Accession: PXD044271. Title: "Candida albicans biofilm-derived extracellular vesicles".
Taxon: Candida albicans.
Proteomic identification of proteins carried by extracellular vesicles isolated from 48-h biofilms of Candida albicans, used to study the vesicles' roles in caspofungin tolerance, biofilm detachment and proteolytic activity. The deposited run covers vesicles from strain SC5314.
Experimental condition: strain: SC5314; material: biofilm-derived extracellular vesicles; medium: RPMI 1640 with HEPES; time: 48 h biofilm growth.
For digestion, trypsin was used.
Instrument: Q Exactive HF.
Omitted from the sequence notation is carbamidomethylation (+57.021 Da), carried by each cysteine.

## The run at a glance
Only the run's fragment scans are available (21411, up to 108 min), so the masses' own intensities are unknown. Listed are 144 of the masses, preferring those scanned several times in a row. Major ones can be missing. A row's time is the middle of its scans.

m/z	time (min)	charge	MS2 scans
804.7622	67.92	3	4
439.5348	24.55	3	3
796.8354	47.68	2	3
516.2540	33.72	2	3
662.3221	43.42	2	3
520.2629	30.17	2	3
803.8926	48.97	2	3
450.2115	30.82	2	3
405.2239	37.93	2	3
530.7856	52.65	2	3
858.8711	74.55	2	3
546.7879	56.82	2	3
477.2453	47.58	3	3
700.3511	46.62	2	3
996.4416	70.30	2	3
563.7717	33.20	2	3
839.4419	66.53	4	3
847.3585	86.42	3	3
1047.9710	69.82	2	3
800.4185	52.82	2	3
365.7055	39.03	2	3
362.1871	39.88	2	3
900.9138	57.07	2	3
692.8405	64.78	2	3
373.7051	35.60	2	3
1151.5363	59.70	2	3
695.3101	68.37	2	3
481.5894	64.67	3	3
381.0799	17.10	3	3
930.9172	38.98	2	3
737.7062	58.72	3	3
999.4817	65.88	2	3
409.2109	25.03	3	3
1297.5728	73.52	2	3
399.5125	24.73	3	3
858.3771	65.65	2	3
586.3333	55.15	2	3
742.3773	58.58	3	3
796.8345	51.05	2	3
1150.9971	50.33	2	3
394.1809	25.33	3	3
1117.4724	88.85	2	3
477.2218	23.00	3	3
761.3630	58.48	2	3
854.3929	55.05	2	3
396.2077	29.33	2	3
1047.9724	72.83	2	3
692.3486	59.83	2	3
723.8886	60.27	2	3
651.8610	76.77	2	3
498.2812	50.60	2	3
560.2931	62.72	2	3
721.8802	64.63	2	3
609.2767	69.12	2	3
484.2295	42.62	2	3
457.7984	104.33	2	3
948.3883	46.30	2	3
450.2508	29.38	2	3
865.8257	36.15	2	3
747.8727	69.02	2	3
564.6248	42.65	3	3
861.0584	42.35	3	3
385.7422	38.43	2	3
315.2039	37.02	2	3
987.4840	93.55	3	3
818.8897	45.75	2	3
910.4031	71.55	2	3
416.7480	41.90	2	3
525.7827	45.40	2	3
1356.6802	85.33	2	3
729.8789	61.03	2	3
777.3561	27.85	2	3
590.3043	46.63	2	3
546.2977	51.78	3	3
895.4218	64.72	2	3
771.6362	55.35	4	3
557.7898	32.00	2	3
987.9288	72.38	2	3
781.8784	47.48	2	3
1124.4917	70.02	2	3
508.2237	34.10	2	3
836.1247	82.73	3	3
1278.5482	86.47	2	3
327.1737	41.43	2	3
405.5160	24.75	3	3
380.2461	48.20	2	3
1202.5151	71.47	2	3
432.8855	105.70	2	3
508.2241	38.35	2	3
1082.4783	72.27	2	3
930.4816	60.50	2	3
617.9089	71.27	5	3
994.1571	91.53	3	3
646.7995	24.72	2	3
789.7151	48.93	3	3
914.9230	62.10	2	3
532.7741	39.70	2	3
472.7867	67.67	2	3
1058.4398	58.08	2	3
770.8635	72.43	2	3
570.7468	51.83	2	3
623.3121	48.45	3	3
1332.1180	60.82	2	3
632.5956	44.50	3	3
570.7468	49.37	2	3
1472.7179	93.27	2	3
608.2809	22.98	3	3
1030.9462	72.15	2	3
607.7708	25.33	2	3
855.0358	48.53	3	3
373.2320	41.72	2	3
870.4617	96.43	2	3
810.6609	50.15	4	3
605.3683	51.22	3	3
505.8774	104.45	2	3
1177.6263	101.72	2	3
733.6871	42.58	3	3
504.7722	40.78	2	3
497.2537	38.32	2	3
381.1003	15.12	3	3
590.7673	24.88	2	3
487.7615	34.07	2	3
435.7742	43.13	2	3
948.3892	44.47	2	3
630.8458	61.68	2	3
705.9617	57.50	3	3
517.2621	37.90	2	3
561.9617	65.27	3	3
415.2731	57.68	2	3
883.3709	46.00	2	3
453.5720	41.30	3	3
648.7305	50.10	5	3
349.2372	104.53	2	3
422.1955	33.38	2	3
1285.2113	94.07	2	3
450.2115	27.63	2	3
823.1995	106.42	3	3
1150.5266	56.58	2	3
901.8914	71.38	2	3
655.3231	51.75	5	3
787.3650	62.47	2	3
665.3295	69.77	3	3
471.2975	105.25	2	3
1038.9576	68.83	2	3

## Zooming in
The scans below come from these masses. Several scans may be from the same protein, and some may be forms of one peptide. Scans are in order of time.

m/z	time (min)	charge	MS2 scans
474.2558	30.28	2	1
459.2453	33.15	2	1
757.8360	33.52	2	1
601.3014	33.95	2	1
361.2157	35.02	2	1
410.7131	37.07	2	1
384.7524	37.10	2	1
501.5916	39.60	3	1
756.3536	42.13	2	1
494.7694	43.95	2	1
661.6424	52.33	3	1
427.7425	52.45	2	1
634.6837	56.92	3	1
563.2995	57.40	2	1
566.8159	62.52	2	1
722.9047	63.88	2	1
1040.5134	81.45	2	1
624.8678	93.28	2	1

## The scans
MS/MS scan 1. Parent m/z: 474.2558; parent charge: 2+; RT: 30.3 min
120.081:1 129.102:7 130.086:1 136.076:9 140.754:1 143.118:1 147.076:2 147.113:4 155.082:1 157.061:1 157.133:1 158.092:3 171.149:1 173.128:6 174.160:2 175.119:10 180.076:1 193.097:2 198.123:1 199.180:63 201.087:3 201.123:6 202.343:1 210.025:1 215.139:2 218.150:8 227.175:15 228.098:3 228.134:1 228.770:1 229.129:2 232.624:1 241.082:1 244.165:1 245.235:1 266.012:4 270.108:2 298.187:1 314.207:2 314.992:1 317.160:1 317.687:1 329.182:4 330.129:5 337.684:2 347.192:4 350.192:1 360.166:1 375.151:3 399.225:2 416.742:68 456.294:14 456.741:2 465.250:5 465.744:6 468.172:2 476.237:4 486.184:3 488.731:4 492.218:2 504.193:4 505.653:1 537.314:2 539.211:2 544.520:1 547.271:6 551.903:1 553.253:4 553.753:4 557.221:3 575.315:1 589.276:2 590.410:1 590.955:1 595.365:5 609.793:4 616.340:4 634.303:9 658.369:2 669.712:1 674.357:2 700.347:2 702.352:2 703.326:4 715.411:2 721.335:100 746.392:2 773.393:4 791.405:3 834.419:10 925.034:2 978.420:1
Rank 1: LISSAEEAK
Confidence: 0.99
Peak identities: y7+ at 721.335, a2+ at 199.180, b2+ at 227.175, y8+ at 834.419, y6+ at 634.303, y2+ at 218.150, y1-H2O+ at 129.102, precursor-NH3++ at 465.744, y5+ at 547.271, y2-NH3+ at 201.123, precursor-H2O++ at 465.250, int(AEE) at 330.129, y3+ at 347.192, y1+ at 147.113, y7-H2O+ at 703.326, y3-H2O+ at 329.182, y4+ at 476.237, int(SSAE) at 375.151, int(AE) at 201.087, b3+ at 314.207, y1-NH3+ at 130.086

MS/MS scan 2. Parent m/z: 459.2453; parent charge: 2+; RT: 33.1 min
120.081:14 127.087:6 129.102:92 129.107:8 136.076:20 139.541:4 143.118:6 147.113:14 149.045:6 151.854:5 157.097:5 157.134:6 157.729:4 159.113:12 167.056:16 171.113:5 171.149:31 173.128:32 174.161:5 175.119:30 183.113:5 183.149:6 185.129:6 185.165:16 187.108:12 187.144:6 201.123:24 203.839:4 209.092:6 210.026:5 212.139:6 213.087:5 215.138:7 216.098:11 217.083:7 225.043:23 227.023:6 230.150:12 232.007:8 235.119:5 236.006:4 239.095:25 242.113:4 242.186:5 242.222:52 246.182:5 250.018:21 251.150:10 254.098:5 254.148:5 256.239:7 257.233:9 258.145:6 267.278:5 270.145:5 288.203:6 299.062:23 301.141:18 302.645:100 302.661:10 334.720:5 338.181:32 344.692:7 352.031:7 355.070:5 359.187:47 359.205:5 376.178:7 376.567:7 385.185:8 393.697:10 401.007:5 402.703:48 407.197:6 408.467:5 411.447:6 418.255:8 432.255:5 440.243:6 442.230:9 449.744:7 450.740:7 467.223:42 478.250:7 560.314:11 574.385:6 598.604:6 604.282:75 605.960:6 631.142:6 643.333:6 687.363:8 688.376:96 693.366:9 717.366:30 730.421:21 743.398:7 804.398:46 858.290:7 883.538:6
Rank 1: LSLHEYR
Confidence: 0.99
Peak identities: y4++ at 302.645, y4+ at 604.282, y6++ at 402.703, y5++ at 359.187, y6+ at 804.398, y3+ at 467.223, a2+ at 173.128, y2+ at 338.181, y1+ at 175.119, y5+ at 717.366, b2+ at 201.123, imm Y at 136.076, y6-H2O++ at 393.697, b2-H2O+ at 183.113

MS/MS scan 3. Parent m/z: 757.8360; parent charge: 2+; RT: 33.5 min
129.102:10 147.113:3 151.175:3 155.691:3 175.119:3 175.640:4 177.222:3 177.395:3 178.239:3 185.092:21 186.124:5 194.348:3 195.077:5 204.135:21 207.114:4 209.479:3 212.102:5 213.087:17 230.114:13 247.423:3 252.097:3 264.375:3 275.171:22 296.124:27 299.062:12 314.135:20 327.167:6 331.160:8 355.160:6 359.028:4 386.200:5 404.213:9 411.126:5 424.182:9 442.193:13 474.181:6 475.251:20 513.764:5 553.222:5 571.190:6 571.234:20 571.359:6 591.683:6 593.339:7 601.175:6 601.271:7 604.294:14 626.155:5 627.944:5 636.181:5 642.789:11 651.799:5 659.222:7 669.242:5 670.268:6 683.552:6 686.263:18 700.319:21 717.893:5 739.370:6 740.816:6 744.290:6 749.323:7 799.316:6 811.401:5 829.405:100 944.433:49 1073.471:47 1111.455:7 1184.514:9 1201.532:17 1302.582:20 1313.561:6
Rank 1: DPTQEDPQEAEAGK
Confidence: 0.99
Peak identities: y8+ at 829.405, y9+ at 944.433, y10+ at 1073.471, b3-H2O+ at 296.124, y3+ at 275.171, a2+ at 185.092, y13++ at 700.319, y2+ at 204.135, b3+ at 314.135, y5+ at 475.251, y12+ at 1302.582, b5+ at 571.234, b6+ at 686.263, y11+ at 1201.532, b2+ at 213.087, y6+ at 604.294, int(TQ) at 230.114, b4+ at 442.193, y12-H2O++ at 642.789, y1-H2O+ at 129.102, b4-H2O+ at 424.182, y11-NH3+ at 1184.514, y4+ at 404.213, precursor-NH3++ at 749.323, b10+ at 1111.455, y11++ at 601.271, int(PQE) at 355.160, int(TQED) at 474.181, int(PTQ) at 327.167, y8-H2O+ at 811.401, y2-H2O+ at 186.124, int(TQ-H2O) at 212.102, y12++ at 651.799, b5-H2O+ at 553.222, b6-NH3+ at 669.242, y4-H2O+ at 386.200, b2-H2O+ at 195.077, y1+ at 147.113

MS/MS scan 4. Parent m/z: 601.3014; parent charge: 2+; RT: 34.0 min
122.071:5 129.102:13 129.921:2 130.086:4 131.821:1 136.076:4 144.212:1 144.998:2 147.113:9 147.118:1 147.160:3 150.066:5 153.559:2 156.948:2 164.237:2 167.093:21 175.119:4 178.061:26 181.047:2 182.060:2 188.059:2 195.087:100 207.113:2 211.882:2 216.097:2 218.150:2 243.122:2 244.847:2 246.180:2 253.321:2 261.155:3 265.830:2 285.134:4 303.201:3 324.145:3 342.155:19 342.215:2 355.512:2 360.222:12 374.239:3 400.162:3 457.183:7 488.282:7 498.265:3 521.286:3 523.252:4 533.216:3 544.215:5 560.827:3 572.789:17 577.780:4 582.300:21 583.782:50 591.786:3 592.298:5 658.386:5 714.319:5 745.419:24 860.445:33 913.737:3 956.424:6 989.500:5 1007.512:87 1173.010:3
Rank 1: GHFDSGLQGGVK
Confidence: 0.99
Peak identities: b2+ at 195.087, y10+ at 1007.512, y9+ at 860.445, y8+ at 745.419, a2+ at 167.093, b3+ at 342.155, y11++ at 572.789, y1-H2O+ at 129.102, y4+ at 360.222, y1+ at 147.113, y5+ at 488.282, b4+ at 457.183, b10+ at 956.424, b7+ at 714.319, y10-H2O+ at 989.500, y7+ at 658.386, precursor-H2O++ at 592.298, b5+ at 544.215, y1-NH3+ at 130.086, int(HF) at 285.134, b3-H2O+ at 324.145, y3+ at 303.201, int(HFD) at 400.162, y2+ at 246.180, y4-H2O+ at 342.215

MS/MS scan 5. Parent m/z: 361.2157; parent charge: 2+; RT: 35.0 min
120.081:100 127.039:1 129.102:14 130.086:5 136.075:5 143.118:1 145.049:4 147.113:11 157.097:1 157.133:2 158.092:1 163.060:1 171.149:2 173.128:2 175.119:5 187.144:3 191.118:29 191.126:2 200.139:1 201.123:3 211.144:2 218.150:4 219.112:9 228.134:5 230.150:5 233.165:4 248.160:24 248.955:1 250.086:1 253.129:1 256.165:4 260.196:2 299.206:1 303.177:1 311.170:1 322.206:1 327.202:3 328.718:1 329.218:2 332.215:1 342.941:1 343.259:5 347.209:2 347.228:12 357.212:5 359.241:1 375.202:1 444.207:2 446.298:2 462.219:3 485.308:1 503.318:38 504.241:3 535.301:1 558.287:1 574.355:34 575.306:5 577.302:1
Rank 1: FAGVVTK
Confidence: 0.99
Peak identities: imm F at 120.081, y5+ at 503.318, y6+ at 574.355, a2+ at 191.118, y2+ at 248.160, y1-H2O+ at 129.102, y3+ at 347.228, y1+ at 147.113, b2+ at 219.112, y1-NH3+ at 130.086, y2-H2O+ at 230.150, int(AGV) at 228.134, int(GVVT) at 357.212, int(GVV) at 256.165, int(AGVV) at 327.202, int(VT) at 201.123, y3-H2O+ at 329.218, a4+ at 347.209, int(VT-CO) at 173.128, y4+ at 446.298, y5-H2O+ at 485.308, int(GV) at 157.097, b4+ at 375.202

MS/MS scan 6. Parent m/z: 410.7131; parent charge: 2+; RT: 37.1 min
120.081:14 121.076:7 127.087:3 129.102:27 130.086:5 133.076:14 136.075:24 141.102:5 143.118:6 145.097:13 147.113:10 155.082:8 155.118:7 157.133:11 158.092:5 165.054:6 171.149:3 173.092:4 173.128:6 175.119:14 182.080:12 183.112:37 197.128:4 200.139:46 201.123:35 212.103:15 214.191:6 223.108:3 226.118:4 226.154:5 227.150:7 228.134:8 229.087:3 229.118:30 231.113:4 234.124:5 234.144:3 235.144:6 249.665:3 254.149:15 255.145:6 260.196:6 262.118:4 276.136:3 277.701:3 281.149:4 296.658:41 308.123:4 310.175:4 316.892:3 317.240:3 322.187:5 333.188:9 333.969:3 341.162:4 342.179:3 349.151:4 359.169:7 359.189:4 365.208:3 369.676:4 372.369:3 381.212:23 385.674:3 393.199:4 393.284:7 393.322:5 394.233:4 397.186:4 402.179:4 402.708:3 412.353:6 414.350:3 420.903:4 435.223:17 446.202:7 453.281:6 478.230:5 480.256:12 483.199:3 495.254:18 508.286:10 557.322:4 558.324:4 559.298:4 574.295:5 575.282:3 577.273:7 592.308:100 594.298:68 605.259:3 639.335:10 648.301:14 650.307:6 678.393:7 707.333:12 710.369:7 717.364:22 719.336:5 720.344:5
Rank 1: LDPNFSK
Confidence: 0.98
Peak identities: y5+ at 592.308, y5++ at 296.658, a2+ at 201.123, b2+ at 229.118, y1-H2O+ at 129.102, y3+ at 381.212, y4+ at 495.254, imm F at 120.081, y6+ at 707.333, y1+ at 147.113, int(PNFS) at 446.202, int(PNF) at 359.169, y4-NH3+ at 478.230, y5-H2O+ at 574.295, y1-NH3+ at 130.086, int(NFS) at 349.151, y5-NH3+ at 575.282, y2+ at 234.144

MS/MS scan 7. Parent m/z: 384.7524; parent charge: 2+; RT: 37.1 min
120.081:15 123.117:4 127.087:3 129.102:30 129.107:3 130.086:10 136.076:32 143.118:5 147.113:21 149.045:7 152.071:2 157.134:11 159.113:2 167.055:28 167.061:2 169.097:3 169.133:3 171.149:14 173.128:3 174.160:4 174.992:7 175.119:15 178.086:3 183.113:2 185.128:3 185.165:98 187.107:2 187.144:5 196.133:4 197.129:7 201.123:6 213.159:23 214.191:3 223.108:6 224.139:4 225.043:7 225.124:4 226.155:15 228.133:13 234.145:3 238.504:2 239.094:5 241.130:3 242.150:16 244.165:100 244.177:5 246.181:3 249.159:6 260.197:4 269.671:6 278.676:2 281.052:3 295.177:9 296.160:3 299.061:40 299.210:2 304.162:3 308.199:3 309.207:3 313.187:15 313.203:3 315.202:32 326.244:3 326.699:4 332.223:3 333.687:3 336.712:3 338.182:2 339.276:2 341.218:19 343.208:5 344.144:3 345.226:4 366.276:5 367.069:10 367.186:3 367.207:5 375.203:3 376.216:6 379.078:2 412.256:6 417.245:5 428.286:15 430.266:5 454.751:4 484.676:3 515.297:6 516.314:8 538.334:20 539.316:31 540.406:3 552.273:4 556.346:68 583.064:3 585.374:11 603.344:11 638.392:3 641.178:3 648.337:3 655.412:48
Rank 1: IVQLAPK
Confidence: 0.99
Peak identities: y2+ at 244.165, a2+ at 185.165, y5+ at 556.346, y6+ at 655.412, y3+ at 315.202, y5-NH3+ at 539.316, y1-H2O+ at 129.102, b2+ at 213.159, y1+ at 147.113, b3+ at 341.218, int(QL) at 242.150, y4+ at 428.286, y2-H2O+ at 226.155, int(QLA) at 313.187, int(VQ) at 228.133, int(LA-CO) at 157.134, y1-NH3+ at 130.086, int(VQLA) at 412.256, y6-NH3+ at 638.392, int(AP) at 169.097, int(LA) at 185.128, y5++ at 278.676

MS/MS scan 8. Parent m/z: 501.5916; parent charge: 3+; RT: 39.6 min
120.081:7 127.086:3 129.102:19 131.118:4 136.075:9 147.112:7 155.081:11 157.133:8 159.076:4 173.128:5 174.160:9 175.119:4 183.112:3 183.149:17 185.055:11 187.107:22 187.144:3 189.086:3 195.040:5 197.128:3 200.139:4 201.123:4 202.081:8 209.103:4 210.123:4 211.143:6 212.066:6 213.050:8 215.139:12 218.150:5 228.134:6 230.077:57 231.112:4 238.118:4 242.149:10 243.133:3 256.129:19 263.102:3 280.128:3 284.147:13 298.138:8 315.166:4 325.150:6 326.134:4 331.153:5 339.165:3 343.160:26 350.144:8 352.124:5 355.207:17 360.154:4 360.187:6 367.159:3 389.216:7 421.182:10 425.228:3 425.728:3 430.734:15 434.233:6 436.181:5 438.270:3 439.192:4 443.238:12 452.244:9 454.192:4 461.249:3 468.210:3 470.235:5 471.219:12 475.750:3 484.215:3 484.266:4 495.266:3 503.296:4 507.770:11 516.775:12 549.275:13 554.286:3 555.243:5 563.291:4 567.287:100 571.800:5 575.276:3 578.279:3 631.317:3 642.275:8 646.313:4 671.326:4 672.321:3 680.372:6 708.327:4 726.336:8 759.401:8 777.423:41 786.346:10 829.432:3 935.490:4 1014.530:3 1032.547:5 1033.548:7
Rank 1: DNLQPGTPIPDHAK
Confidence: 0.99
Peak identities: y5+ at 567.287, b2+ at 230.077, y7+ at 777.423, b3+ at 343.160, int(PGT) at 256.129, y1-H2O+ at 129.102, y3+ at 355.207, int(PI-CO) at 183.149, y8-H2O++ at 430.734, y5-H2O+ at 549.275, y5++ at 284.147, b4+ at 471.219, y10++ at 516.775, y10-H2O++ at 507.770, int(PG) at 155.081, int(LQ) at 242.149, int(PDHA) at 421.182, b2-NH3+ at 213.050, int(PDH) at 350.144, b7+ at 726.336, a2+ at 202.081, y7++ at 389.216, y1+ at 147.112, b3-H2O+ at 325.150, y6+ at 680.372, int(PI) at 211.143, b2-H2O+ at 212.066, int(NL) at 228.134, y10+ at 1032.547, y11-H2O++ at 571.800, y4+ at 470.235, y2+ at 218.150, b4-NH3+ at 454.192, int(GT) at 159.076, b3-NH3+ at 326.134, b7-H2O+ at 708.327, int(HA) at 209.103, y9+ at 935.490, int(PGT-H2O) at 238.118, y2-H2O+ at 200.139, a3+ at 315.166, y2-NH3+ at 201.123, y10-H2O+ at 1014.530, int(PIPDHA) at 631.317, int(PG-CO) at 127.086

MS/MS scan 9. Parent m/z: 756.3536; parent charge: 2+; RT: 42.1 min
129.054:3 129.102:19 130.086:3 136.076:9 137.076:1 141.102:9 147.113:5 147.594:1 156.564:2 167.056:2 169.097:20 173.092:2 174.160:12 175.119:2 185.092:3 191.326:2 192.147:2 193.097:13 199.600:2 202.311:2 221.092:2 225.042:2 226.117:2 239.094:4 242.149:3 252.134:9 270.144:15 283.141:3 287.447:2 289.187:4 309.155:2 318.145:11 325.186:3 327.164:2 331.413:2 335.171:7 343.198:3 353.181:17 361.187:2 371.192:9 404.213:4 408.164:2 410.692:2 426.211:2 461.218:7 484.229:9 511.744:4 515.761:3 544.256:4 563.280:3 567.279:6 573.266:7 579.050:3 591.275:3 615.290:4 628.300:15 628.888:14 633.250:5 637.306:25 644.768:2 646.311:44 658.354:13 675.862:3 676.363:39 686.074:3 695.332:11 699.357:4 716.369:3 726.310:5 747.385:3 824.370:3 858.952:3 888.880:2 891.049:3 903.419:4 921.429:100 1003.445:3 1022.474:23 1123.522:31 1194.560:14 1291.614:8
Rank 1: GYPATTPEGAYDAAK
Confidence: 0.99
Peak identities: y9+ at 921.429, y13++ at 646.311, y11+ at 1123.522, y13-H2O++ at 637.306, y10+ at 1022.474, int(PA) at 169.097, y1-H2O+ at 129.102, int(PAT) at 270.144, y12+ at 1194.560, a2+ at 193.097, y7+ at 695.332, b3+ at 318.145, int(PATT) at 371.192, int(PA-CO) at 141.102, int(PAT-H2O) at 252.134, imm Y at 136.076, y13+ at 1291.614, y9++ at 461.218, b6-H2O+ at 573.266, y5+ at 567.279, y1+ at 147.113, int(PEGAYD) at 633.250, y10++ at 511.744, y9-H2O+ at 903.419, y3+ at 289.187, y4+ at 404.213, y8+ at 824.370, y1-NH3+ at 130.086, a6+ at 563.280, b6+ at 591.275, b2+ at 221.092, int(AT) at 173.092

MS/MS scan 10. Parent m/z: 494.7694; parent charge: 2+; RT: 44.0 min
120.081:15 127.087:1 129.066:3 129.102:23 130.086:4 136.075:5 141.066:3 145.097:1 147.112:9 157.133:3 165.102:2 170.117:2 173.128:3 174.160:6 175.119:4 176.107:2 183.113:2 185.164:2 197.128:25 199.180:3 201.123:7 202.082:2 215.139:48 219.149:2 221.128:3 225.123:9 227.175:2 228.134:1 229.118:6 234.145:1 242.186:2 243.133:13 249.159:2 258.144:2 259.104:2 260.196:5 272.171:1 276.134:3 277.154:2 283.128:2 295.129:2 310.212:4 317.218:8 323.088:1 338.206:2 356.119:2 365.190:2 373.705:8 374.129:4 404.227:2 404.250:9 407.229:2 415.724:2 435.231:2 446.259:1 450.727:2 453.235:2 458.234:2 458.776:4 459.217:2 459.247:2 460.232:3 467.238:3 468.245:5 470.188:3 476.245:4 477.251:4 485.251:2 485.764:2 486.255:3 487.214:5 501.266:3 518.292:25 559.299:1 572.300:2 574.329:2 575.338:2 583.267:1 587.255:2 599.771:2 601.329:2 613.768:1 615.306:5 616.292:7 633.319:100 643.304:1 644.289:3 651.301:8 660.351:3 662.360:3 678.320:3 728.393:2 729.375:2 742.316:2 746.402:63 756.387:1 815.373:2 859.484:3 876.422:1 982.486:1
Rank 1: ELIDNSGLK
Confidence: 0.99
Peak identities: y6+ at 633.319, y7+ at 746.402, a2+ at 215.139, y5+ at 518.292, y1-H2O+ at 129.102, b2+ at 243.133, b2-H2O+ at 225.123, y4+ at 404.250, y1+ at 147.112, y7++ at 373.705, y3+ at 317.218, y6-NH3+ at 616.292, int(ID-CO) at 201.123, int(ID) at 229.118, y6-H2O+ at 615.306, y2+ at 260.196, int(DNSG) at 374.129, y1-NH3+ at 130.086, precursor-NH3++ at 486.255, int(LI-CO) at 199.180, y5-NH3+ at 501.266, y8+ at 859.484, int(NSG) at 259.104, precursor-H2O++ at 485.764, int(NS) at 202.082, y7-H2O+ at 728.393, int(LI) at 227.175, b3-H2O+ at 338.206, y7-NH3+ at 729.375, y2-H2O+ at 242.186, y7-NH3++ at 365.190, int(SGL) at 258.144, b4-H2O+ at 453.235

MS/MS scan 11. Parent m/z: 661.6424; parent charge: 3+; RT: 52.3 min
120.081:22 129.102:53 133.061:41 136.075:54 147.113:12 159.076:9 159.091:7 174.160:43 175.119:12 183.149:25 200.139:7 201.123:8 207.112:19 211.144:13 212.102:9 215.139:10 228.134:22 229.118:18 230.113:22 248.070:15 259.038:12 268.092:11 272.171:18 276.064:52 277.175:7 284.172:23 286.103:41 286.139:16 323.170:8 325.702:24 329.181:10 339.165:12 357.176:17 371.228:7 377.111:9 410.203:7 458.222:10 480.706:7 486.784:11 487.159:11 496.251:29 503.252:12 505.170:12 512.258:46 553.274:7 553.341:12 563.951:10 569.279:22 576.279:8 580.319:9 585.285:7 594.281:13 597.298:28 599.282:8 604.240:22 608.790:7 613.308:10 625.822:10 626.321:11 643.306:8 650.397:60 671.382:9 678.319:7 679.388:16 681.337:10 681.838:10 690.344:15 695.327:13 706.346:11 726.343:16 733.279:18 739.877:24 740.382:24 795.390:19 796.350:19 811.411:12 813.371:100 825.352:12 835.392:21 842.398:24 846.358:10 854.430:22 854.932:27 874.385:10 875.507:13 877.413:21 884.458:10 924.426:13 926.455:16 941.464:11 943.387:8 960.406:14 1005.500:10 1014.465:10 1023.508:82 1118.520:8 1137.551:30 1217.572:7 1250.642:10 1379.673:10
Rank 1: DCTQVEINPLSETPDHK
Confidence: 0.99
Peak identities: y7+ at 813.371, y9+ at 1023.508, y1-H2O+ at 129.102, b2+ at 276.064, y9++ at 512.258, y10+ at 1137.551, y4+ at 496.251, y5+ at 597.298, y15++ isotope at 854.932, int(PL-CO) at 183.149, y13++ isotope at 740.382, y13++ at 739.877, y2+ at 284.172, int(QV) at 228.134, int(TQ) at 230.113, y10++ at 569.279, y15++ at 854.430, b5+ at 604.240, y14-NH3++ at 795.390, y7-NH3+ at 796.350, b6+ at 733.279, int(VE) at 229.118, int(QVE) at 357.176, y6+ at 726.343, y8+ at 926.455, a2+ at 248.070, y12++ at 690.344, b8+ at 960.406, int(PL) at 211.144, y1+ at 147.113, b4+ at 505.170, int(QVE-H2O) at 339.165, y9-H2O++ at 503.252, y11++ isotope at 626.321, b4-H2O+ at 487.159, int(TQVE) at 458.222, y11++ at 625.822, y9-H2O+ at 1005.500, y12-H2O++ isotope at 681.838, b7+ at 846.358, y12-H2O++ at 681.337, y11+ at 1250.642, y12+ at 1379.673, int(TQV) at 329.181, b3+ at 377.111, int(NP) at 212.102, int(LS) at 201.123, b8-NH3+ at 943.387, int(QV-CO) at 200.139

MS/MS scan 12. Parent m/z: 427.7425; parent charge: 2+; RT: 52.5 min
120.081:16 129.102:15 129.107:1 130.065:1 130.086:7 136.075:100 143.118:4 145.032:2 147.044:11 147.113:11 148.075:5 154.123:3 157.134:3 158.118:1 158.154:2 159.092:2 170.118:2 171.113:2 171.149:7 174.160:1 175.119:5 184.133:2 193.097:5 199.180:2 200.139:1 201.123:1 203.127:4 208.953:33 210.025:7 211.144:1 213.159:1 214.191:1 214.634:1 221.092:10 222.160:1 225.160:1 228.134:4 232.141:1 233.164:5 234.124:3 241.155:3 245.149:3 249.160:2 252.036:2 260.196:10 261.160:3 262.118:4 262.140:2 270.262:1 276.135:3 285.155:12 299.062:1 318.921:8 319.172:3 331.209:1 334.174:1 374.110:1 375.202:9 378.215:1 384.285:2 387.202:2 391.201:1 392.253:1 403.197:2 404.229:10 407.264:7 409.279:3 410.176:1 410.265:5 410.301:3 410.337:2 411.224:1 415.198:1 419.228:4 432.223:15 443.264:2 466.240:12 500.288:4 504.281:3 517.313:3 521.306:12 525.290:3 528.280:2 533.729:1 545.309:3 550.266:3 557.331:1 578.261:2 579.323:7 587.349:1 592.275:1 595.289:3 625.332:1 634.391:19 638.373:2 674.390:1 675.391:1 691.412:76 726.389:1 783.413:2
Rank 1: YGLNFIK
Confidence: 0.99
Peak identities: imm Y at 136.075, y6+ at 691.412, y5+ at 634.391, imm F at 120.081, y1-H2O+ at 129.102, int(GLNF) at 432.223, y4+ at 521.306, int(GLN) at 285.155, y1+ at 147.113, y2+ at 260.196, b2+ at 221.092, int(LNF) at 375.202, y1-NH3+ at 130.086, y3+ at 407.264, a2+ at 193.097, int(LN) at 228.134, int(NF) at 262.118, int(GL-CO) at 143.118, precursor-NH3++ at 419.228, int(NF-CO) at 234.124, b5+ at 595.289, y4-NH3+ at 504.281, y4++ at 261.160, b5-NH3+ at 578.261, int(GL) at 171.113, b3+ at 334.174, y6-NH3+ at 674.390, int(LN-CO) at 200.139

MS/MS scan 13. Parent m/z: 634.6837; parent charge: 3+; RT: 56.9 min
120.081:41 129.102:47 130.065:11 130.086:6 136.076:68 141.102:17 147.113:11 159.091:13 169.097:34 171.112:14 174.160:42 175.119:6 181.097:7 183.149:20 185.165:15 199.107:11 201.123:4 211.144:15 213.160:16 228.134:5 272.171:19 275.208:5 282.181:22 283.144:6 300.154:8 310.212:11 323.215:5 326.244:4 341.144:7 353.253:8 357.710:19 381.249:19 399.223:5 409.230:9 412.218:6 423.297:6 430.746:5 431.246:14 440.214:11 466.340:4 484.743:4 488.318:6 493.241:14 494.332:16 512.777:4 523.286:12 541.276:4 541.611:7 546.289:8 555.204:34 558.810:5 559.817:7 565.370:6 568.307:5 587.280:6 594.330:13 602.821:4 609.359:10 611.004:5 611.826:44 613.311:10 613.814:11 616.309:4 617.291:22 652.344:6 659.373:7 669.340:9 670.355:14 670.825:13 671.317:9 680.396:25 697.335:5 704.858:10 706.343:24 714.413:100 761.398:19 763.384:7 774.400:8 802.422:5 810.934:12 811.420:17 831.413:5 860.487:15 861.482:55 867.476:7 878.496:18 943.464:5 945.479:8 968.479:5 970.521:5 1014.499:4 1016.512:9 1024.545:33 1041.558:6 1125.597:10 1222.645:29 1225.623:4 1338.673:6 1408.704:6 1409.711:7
Rank 1: APIVIADPTYFPENVKK
Confidence: 0.99
Peak identities: y6+ at 714.413, imm Y at 136.076, y7+ at 861.482, y1-H2O+ at 129.102, y10++ at 611.826, imm F at 120.081, b2+ at 169.097, y8+ at 1024.545, y10+ at 1222.645, b7+ at 680.396, b3+ at 282.181, int(PI-CO) at 183.149, y13++ at 761.398, b4+ at 381.249, y6++ at 357.710, b9+ at 878.496, a2+ at 141.102, b5+ at 494.332, int(IV) at 213.160, b9-H2O+ at 860.487, int(PI) at 211.144, int(IV-CO) at 185.165, y7++ at 431.246, int(PT-CO) at 171.112, y14++ at 810.934, int(PENV) at 440.214, int(PT) at 199.107, int(PIV) at 310.212, y1+ at 147.113, y12++ at 704.858, y9+ at 1125.597, int(PIVIAD) at 609.359, y11++ at 669.340, a4+ at 353.253, int(IAD) at 300.154, int(PEN) at 341.144, y15++ at 867.476, int(PT-H2O) at 181.097, y12+ isotope at 1409.711, y12+ at 1408.704, b10+ at 1041.558, int(PIVI) at 423.297, b6+ at 565.370, y1-NH3+ at 130.086, y4+ at 488.318, int(VIAD) at 399.223, y2+ at 275.208, int(PENVK) at 568.307, y14-NH3++ at 802.422, y16+++ at 611.004, y8++ at 512.777, a5+ at 466.340, y10-H2O++ at 602.821, int(IVI) at 326.244

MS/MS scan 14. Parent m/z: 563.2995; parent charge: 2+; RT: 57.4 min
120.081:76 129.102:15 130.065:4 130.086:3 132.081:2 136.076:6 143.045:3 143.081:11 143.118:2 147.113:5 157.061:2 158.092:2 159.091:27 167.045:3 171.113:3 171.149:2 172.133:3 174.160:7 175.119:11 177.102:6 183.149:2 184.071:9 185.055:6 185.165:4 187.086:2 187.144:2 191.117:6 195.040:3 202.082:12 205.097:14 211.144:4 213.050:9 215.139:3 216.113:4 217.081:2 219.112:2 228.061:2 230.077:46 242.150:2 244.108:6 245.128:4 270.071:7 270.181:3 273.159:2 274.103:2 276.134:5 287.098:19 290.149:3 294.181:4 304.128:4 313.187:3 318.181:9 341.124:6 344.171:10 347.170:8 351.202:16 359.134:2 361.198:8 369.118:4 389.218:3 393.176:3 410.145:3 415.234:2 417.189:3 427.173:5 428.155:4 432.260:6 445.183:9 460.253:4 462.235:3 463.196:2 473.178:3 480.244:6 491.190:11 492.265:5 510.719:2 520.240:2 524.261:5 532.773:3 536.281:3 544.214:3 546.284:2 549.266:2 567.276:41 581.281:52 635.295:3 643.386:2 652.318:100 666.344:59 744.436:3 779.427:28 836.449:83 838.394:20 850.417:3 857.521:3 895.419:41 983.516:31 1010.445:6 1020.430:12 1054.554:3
Rank 1: AAFGLVSEGFK
Confidence: 0.99
Peak identities: y8+ at 836.449, imm F at 120.081, y6+ at 666.344, y5+ at 567.276, y9+ at 983.516, y7+ at 779.427, y3+ at 351.202, y1-H2O+ at 129.102, b2+ at 143.081, int(FGL) at 318.181, b4+ at 347.170, a5+ at 432.260, y4+ at 480.244, y1+ at 147.113, y9++ at 492.265, int(AFG) at 276.134, y2+ at 294.181, b5+ at 460.253, int(GLV) at 270.181, y10+ at 1054.554, y4-H2O+ at 462.235, int(AFGL) at 389.218, b3+ at 290.149, y1-NH3+ at 130.086, y5-H2O+ at 549.266, int(SEG) at 274.103
Probable co-eluting peptide: NDGWAGYWR (2+), giving y1+ at 175.119, b2+ at 230.077, b3+ at 287.098, y2+ at 361.198, b4+ at 473.178, y3+ at 524.261, b5+ at 544.214, y4+ at 581.281, y5+ at 652.318, y6+ at 838.394, y7+ at 895.419, y8+ at 1010.445

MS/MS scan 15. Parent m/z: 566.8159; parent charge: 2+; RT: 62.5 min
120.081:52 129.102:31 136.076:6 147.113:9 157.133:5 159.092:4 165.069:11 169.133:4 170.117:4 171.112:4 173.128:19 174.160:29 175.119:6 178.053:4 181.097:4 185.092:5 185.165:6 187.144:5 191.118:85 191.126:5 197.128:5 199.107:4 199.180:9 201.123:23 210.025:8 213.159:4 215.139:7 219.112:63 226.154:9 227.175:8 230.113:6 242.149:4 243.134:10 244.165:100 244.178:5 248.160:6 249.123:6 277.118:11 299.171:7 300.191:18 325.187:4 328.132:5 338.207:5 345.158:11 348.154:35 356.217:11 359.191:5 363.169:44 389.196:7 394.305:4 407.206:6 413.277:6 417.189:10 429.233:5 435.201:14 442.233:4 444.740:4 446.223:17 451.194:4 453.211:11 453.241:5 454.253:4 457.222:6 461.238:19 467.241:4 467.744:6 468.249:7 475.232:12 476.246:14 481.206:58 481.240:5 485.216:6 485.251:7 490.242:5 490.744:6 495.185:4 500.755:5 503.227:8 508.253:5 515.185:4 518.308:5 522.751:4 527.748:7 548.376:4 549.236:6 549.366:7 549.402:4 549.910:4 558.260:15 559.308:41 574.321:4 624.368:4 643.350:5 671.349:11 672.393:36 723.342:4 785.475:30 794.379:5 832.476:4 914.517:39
Rank 1: AFELILSDPK
Confidence: 0.99
Peak identities: y2+ at 244.165, a2+ at 191.118, b2+ at 219.112, imm F at 120.081, y5+ at 559.308, y8+ at 914.517, y6+ at 672.393, b3+ at 348.154, y1-H2O+ at 129.102, y7+ at 785.475, int(LS) at 201.123, b4+ at 461.238, int(LS-CO) at 173.128, y4+ at 446.223, int(FE) at 277.118, int(ELI) at 356.217, int(EL) at 243.134, y2-H2O+ at 226.154, int(LI-CO) at 199.180, y1+ at 147.113, int(LI) at 227.175, int(EL-CO) at 215.139, int(FE-CO) at 249.123, int(ILSD) at 429.233, y3+ at 359.191, int(ELI-H2O) at 338.207, b5+ at 574.321

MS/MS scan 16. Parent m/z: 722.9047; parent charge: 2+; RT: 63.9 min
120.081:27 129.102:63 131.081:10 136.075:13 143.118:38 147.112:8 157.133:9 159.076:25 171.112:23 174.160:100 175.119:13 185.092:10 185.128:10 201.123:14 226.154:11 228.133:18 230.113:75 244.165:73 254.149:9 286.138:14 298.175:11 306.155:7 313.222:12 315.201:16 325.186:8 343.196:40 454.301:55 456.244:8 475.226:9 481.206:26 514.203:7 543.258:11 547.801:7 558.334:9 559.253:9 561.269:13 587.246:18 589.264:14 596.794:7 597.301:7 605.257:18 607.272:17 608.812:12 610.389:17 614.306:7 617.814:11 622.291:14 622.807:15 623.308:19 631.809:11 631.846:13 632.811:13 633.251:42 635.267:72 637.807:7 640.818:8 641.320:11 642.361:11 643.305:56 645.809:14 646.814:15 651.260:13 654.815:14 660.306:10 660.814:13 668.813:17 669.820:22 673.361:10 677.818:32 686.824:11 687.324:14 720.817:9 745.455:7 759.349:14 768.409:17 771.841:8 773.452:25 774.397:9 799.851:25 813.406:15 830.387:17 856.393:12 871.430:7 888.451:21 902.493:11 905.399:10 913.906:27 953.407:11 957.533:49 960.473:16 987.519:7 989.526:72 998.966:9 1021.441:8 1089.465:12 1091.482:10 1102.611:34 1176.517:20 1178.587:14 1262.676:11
Rank 1: SAALLSEYGVPIPK
Confidence: 0.99
Peak identities: b3+ at 230.113, y2+ at 244.165, y9+ at 989.526, y1-H2O+ at 129.102, y4+ at 454.301, b4+ at 343.196, y10+ at 1102.611, b2+ at 159.076, y7+ at 773.452, y6+ at 610.389, a4+ at 315.201, imm Y at 136.075, y8+ at 902.493, y2-H2O+ at 226.154, a2+ at 131.081, int(GVP) at 254.149, b4-H2O+ at 325.186, y1+ at 147.112

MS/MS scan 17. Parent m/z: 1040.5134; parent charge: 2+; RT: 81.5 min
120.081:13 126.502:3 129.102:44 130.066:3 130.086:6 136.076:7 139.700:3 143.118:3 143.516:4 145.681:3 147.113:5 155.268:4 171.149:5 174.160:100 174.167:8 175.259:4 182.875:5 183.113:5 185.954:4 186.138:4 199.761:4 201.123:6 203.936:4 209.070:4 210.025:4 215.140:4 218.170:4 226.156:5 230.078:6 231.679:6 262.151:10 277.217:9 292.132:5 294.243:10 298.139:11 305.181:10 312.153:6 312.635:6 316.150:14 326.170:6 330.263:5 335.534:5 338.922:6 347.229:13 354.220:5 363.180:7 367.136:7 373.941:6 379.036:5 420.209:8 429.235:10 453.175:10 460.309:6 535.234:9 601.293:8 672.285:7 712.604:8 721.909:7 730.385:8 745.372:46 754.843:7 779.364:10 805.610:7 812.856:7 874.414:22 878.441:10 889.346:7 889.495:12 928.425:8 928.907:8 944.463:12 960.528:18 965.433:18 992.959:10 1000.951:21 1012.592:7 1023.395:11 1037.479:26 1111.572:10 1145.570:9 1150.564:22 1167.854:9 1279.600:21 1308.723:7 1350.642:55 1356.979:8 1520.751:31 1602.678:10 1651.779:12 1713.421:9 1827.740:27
Rank 1: VDTLMGIAELYEPIDDGTK
Confidence: 0.98
Peak identities: y12+ at 1350.642, y7+ at 745.372, y1-H2O+ at 129.102, y14+ at 1520.751, y9+ at 1037.479, y8+ at 874.414, y10+ at 1150.564, y11+ at 1279.600, b3+ at 316.150, y15+ at 1651.779, b3-H2O+ at 298.139, b4+ at 429.235, y3+ at 305.181, y5+ at 535.234, y4+ at 420.209, b7+ at 730.385, imm Y at 136.076, int(PID) at 326.170, y1-NH3+ at 130.086, y1+ at 147.113

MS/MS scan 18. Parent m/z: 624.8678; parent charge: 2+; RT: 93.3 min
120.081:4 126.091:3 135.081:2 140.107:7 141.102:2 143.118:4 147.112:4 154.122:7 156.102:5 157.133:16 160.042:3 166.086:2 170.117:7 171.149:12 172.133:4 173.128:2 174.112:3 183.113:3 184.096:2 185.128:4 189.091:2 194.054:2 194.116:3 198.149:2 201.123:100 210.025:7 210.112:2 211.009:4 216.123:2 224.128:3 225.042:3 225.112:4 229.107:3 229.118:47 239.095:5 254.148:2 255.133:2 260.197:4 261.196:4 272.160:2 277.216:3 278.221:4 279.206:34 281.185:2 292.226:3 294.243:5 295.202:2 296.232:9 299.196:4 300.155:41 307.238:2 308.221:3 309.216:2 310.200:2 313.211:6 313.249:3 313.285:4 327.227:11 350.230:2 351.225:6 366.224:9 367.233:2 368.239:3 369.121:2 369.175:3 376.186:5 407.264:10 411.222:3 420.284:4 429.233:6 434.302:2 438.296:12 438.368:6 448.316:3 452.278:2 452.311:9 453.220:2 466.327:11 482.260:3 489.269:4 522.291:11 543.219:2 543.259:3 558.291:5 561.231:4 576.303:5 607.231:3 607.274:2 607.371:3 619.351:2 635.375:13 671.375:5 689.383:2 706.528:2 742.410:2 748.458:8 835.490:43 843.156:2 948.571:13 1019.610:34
Rank 1: DIALSIIDFLK picked at isotope +1
Confidence: 0.99
Peak identities: a2+ at 201.123, b2+ at 229.118, y7+ at 835.490, b3+ at 300.155, y9+ at 1019.610, int(IA-CO) at 157.133, y8+ at 948.571, y5+ at 635.375, y4+ at 522.291, y3+ at 407.264, y6-NH3++ at 366.224, y6+ at 748.458, int(SIID) at 429.233, int(IDF) at 376.186, int(IA) at 185.128, imm F at 120.081, y2+ at 260.197, int(IIDF) at 489.269, y1+ at 147.112, b5-H2O+ at 482.260, a3+ at 272.160

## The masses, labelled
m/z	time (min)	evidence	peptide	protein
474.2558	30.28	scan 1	LISSAEEAK	LSC2
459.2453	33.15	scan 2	LSLHEYR	LSC2
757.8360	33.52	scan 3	DPTQEDPQEAEAGK	LSC2
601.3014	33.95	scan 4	GHFDSGLQGGVK	LSC2
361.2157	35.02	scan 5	FAGVVTK	GDI1
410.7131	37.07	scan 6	LDPNFSK	SGT2
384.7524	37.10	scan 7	IVQLAPK	LSC2
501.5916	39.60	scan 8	DNLQPGTPIPDHAK	SDH12
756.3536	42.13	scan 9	GYPATTPEGAYDAAK	LSC2
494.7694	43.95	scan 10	ELIDNSGLK	LSC2
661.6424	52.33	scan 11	DCTQVEINPLSETPDHK	LSC2
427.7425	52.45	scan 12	YGLNFIK	LSC2
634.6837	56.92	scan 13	APIVIADPTYFPENVKK	GDI1
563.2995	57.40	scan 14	AAFGLVSEGFK	SDH12
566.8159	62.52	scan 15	AFELILSDPK	LSC2
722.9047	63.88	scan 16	SAALLSEYGVPIPK	LSC2
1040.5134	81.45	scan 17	VDTLMGIAELYEPIDDGTK	GDI1
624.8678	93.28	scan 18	DIALSIIDFLK picked at isotope +1	SGT2

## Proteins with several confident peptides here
- Scans 1, 2, 3, 4, 7, 9, 10, 11, 12, 15 and 16: 11 peptides of Succinate--CoA ligase [ADP-forming] subunit beta, mitochondrial (LSC2, A0A1D8PTB5). These scans cover residues 20-55, 76-96, 218-234, 260-280, 327-336, 385-393 and 407-413 of its 415 residues.
- Scans 5, 13 and 17: 3 peptides of Rab GDP dissociation inhibitor (GDI1, A0A1D8PFX8). These scans cover residues 268-274, 280-296 and 380-398 of its 449 residues.
- Scans 6 and 18: 2 peptides of Sgt2p (SGT2, Q5A0I8). These scans cover residues 9-19 and 163-169 of its 344 residues.
- Scans 8 and 14: 2 peptides of Succinate dehydrogenase [ubiquinone] flavoprotein subunit, mitochondrial (SDH12, Q5A1E8). These scans cover residues 69-79 and 467-480 of its 641 residues.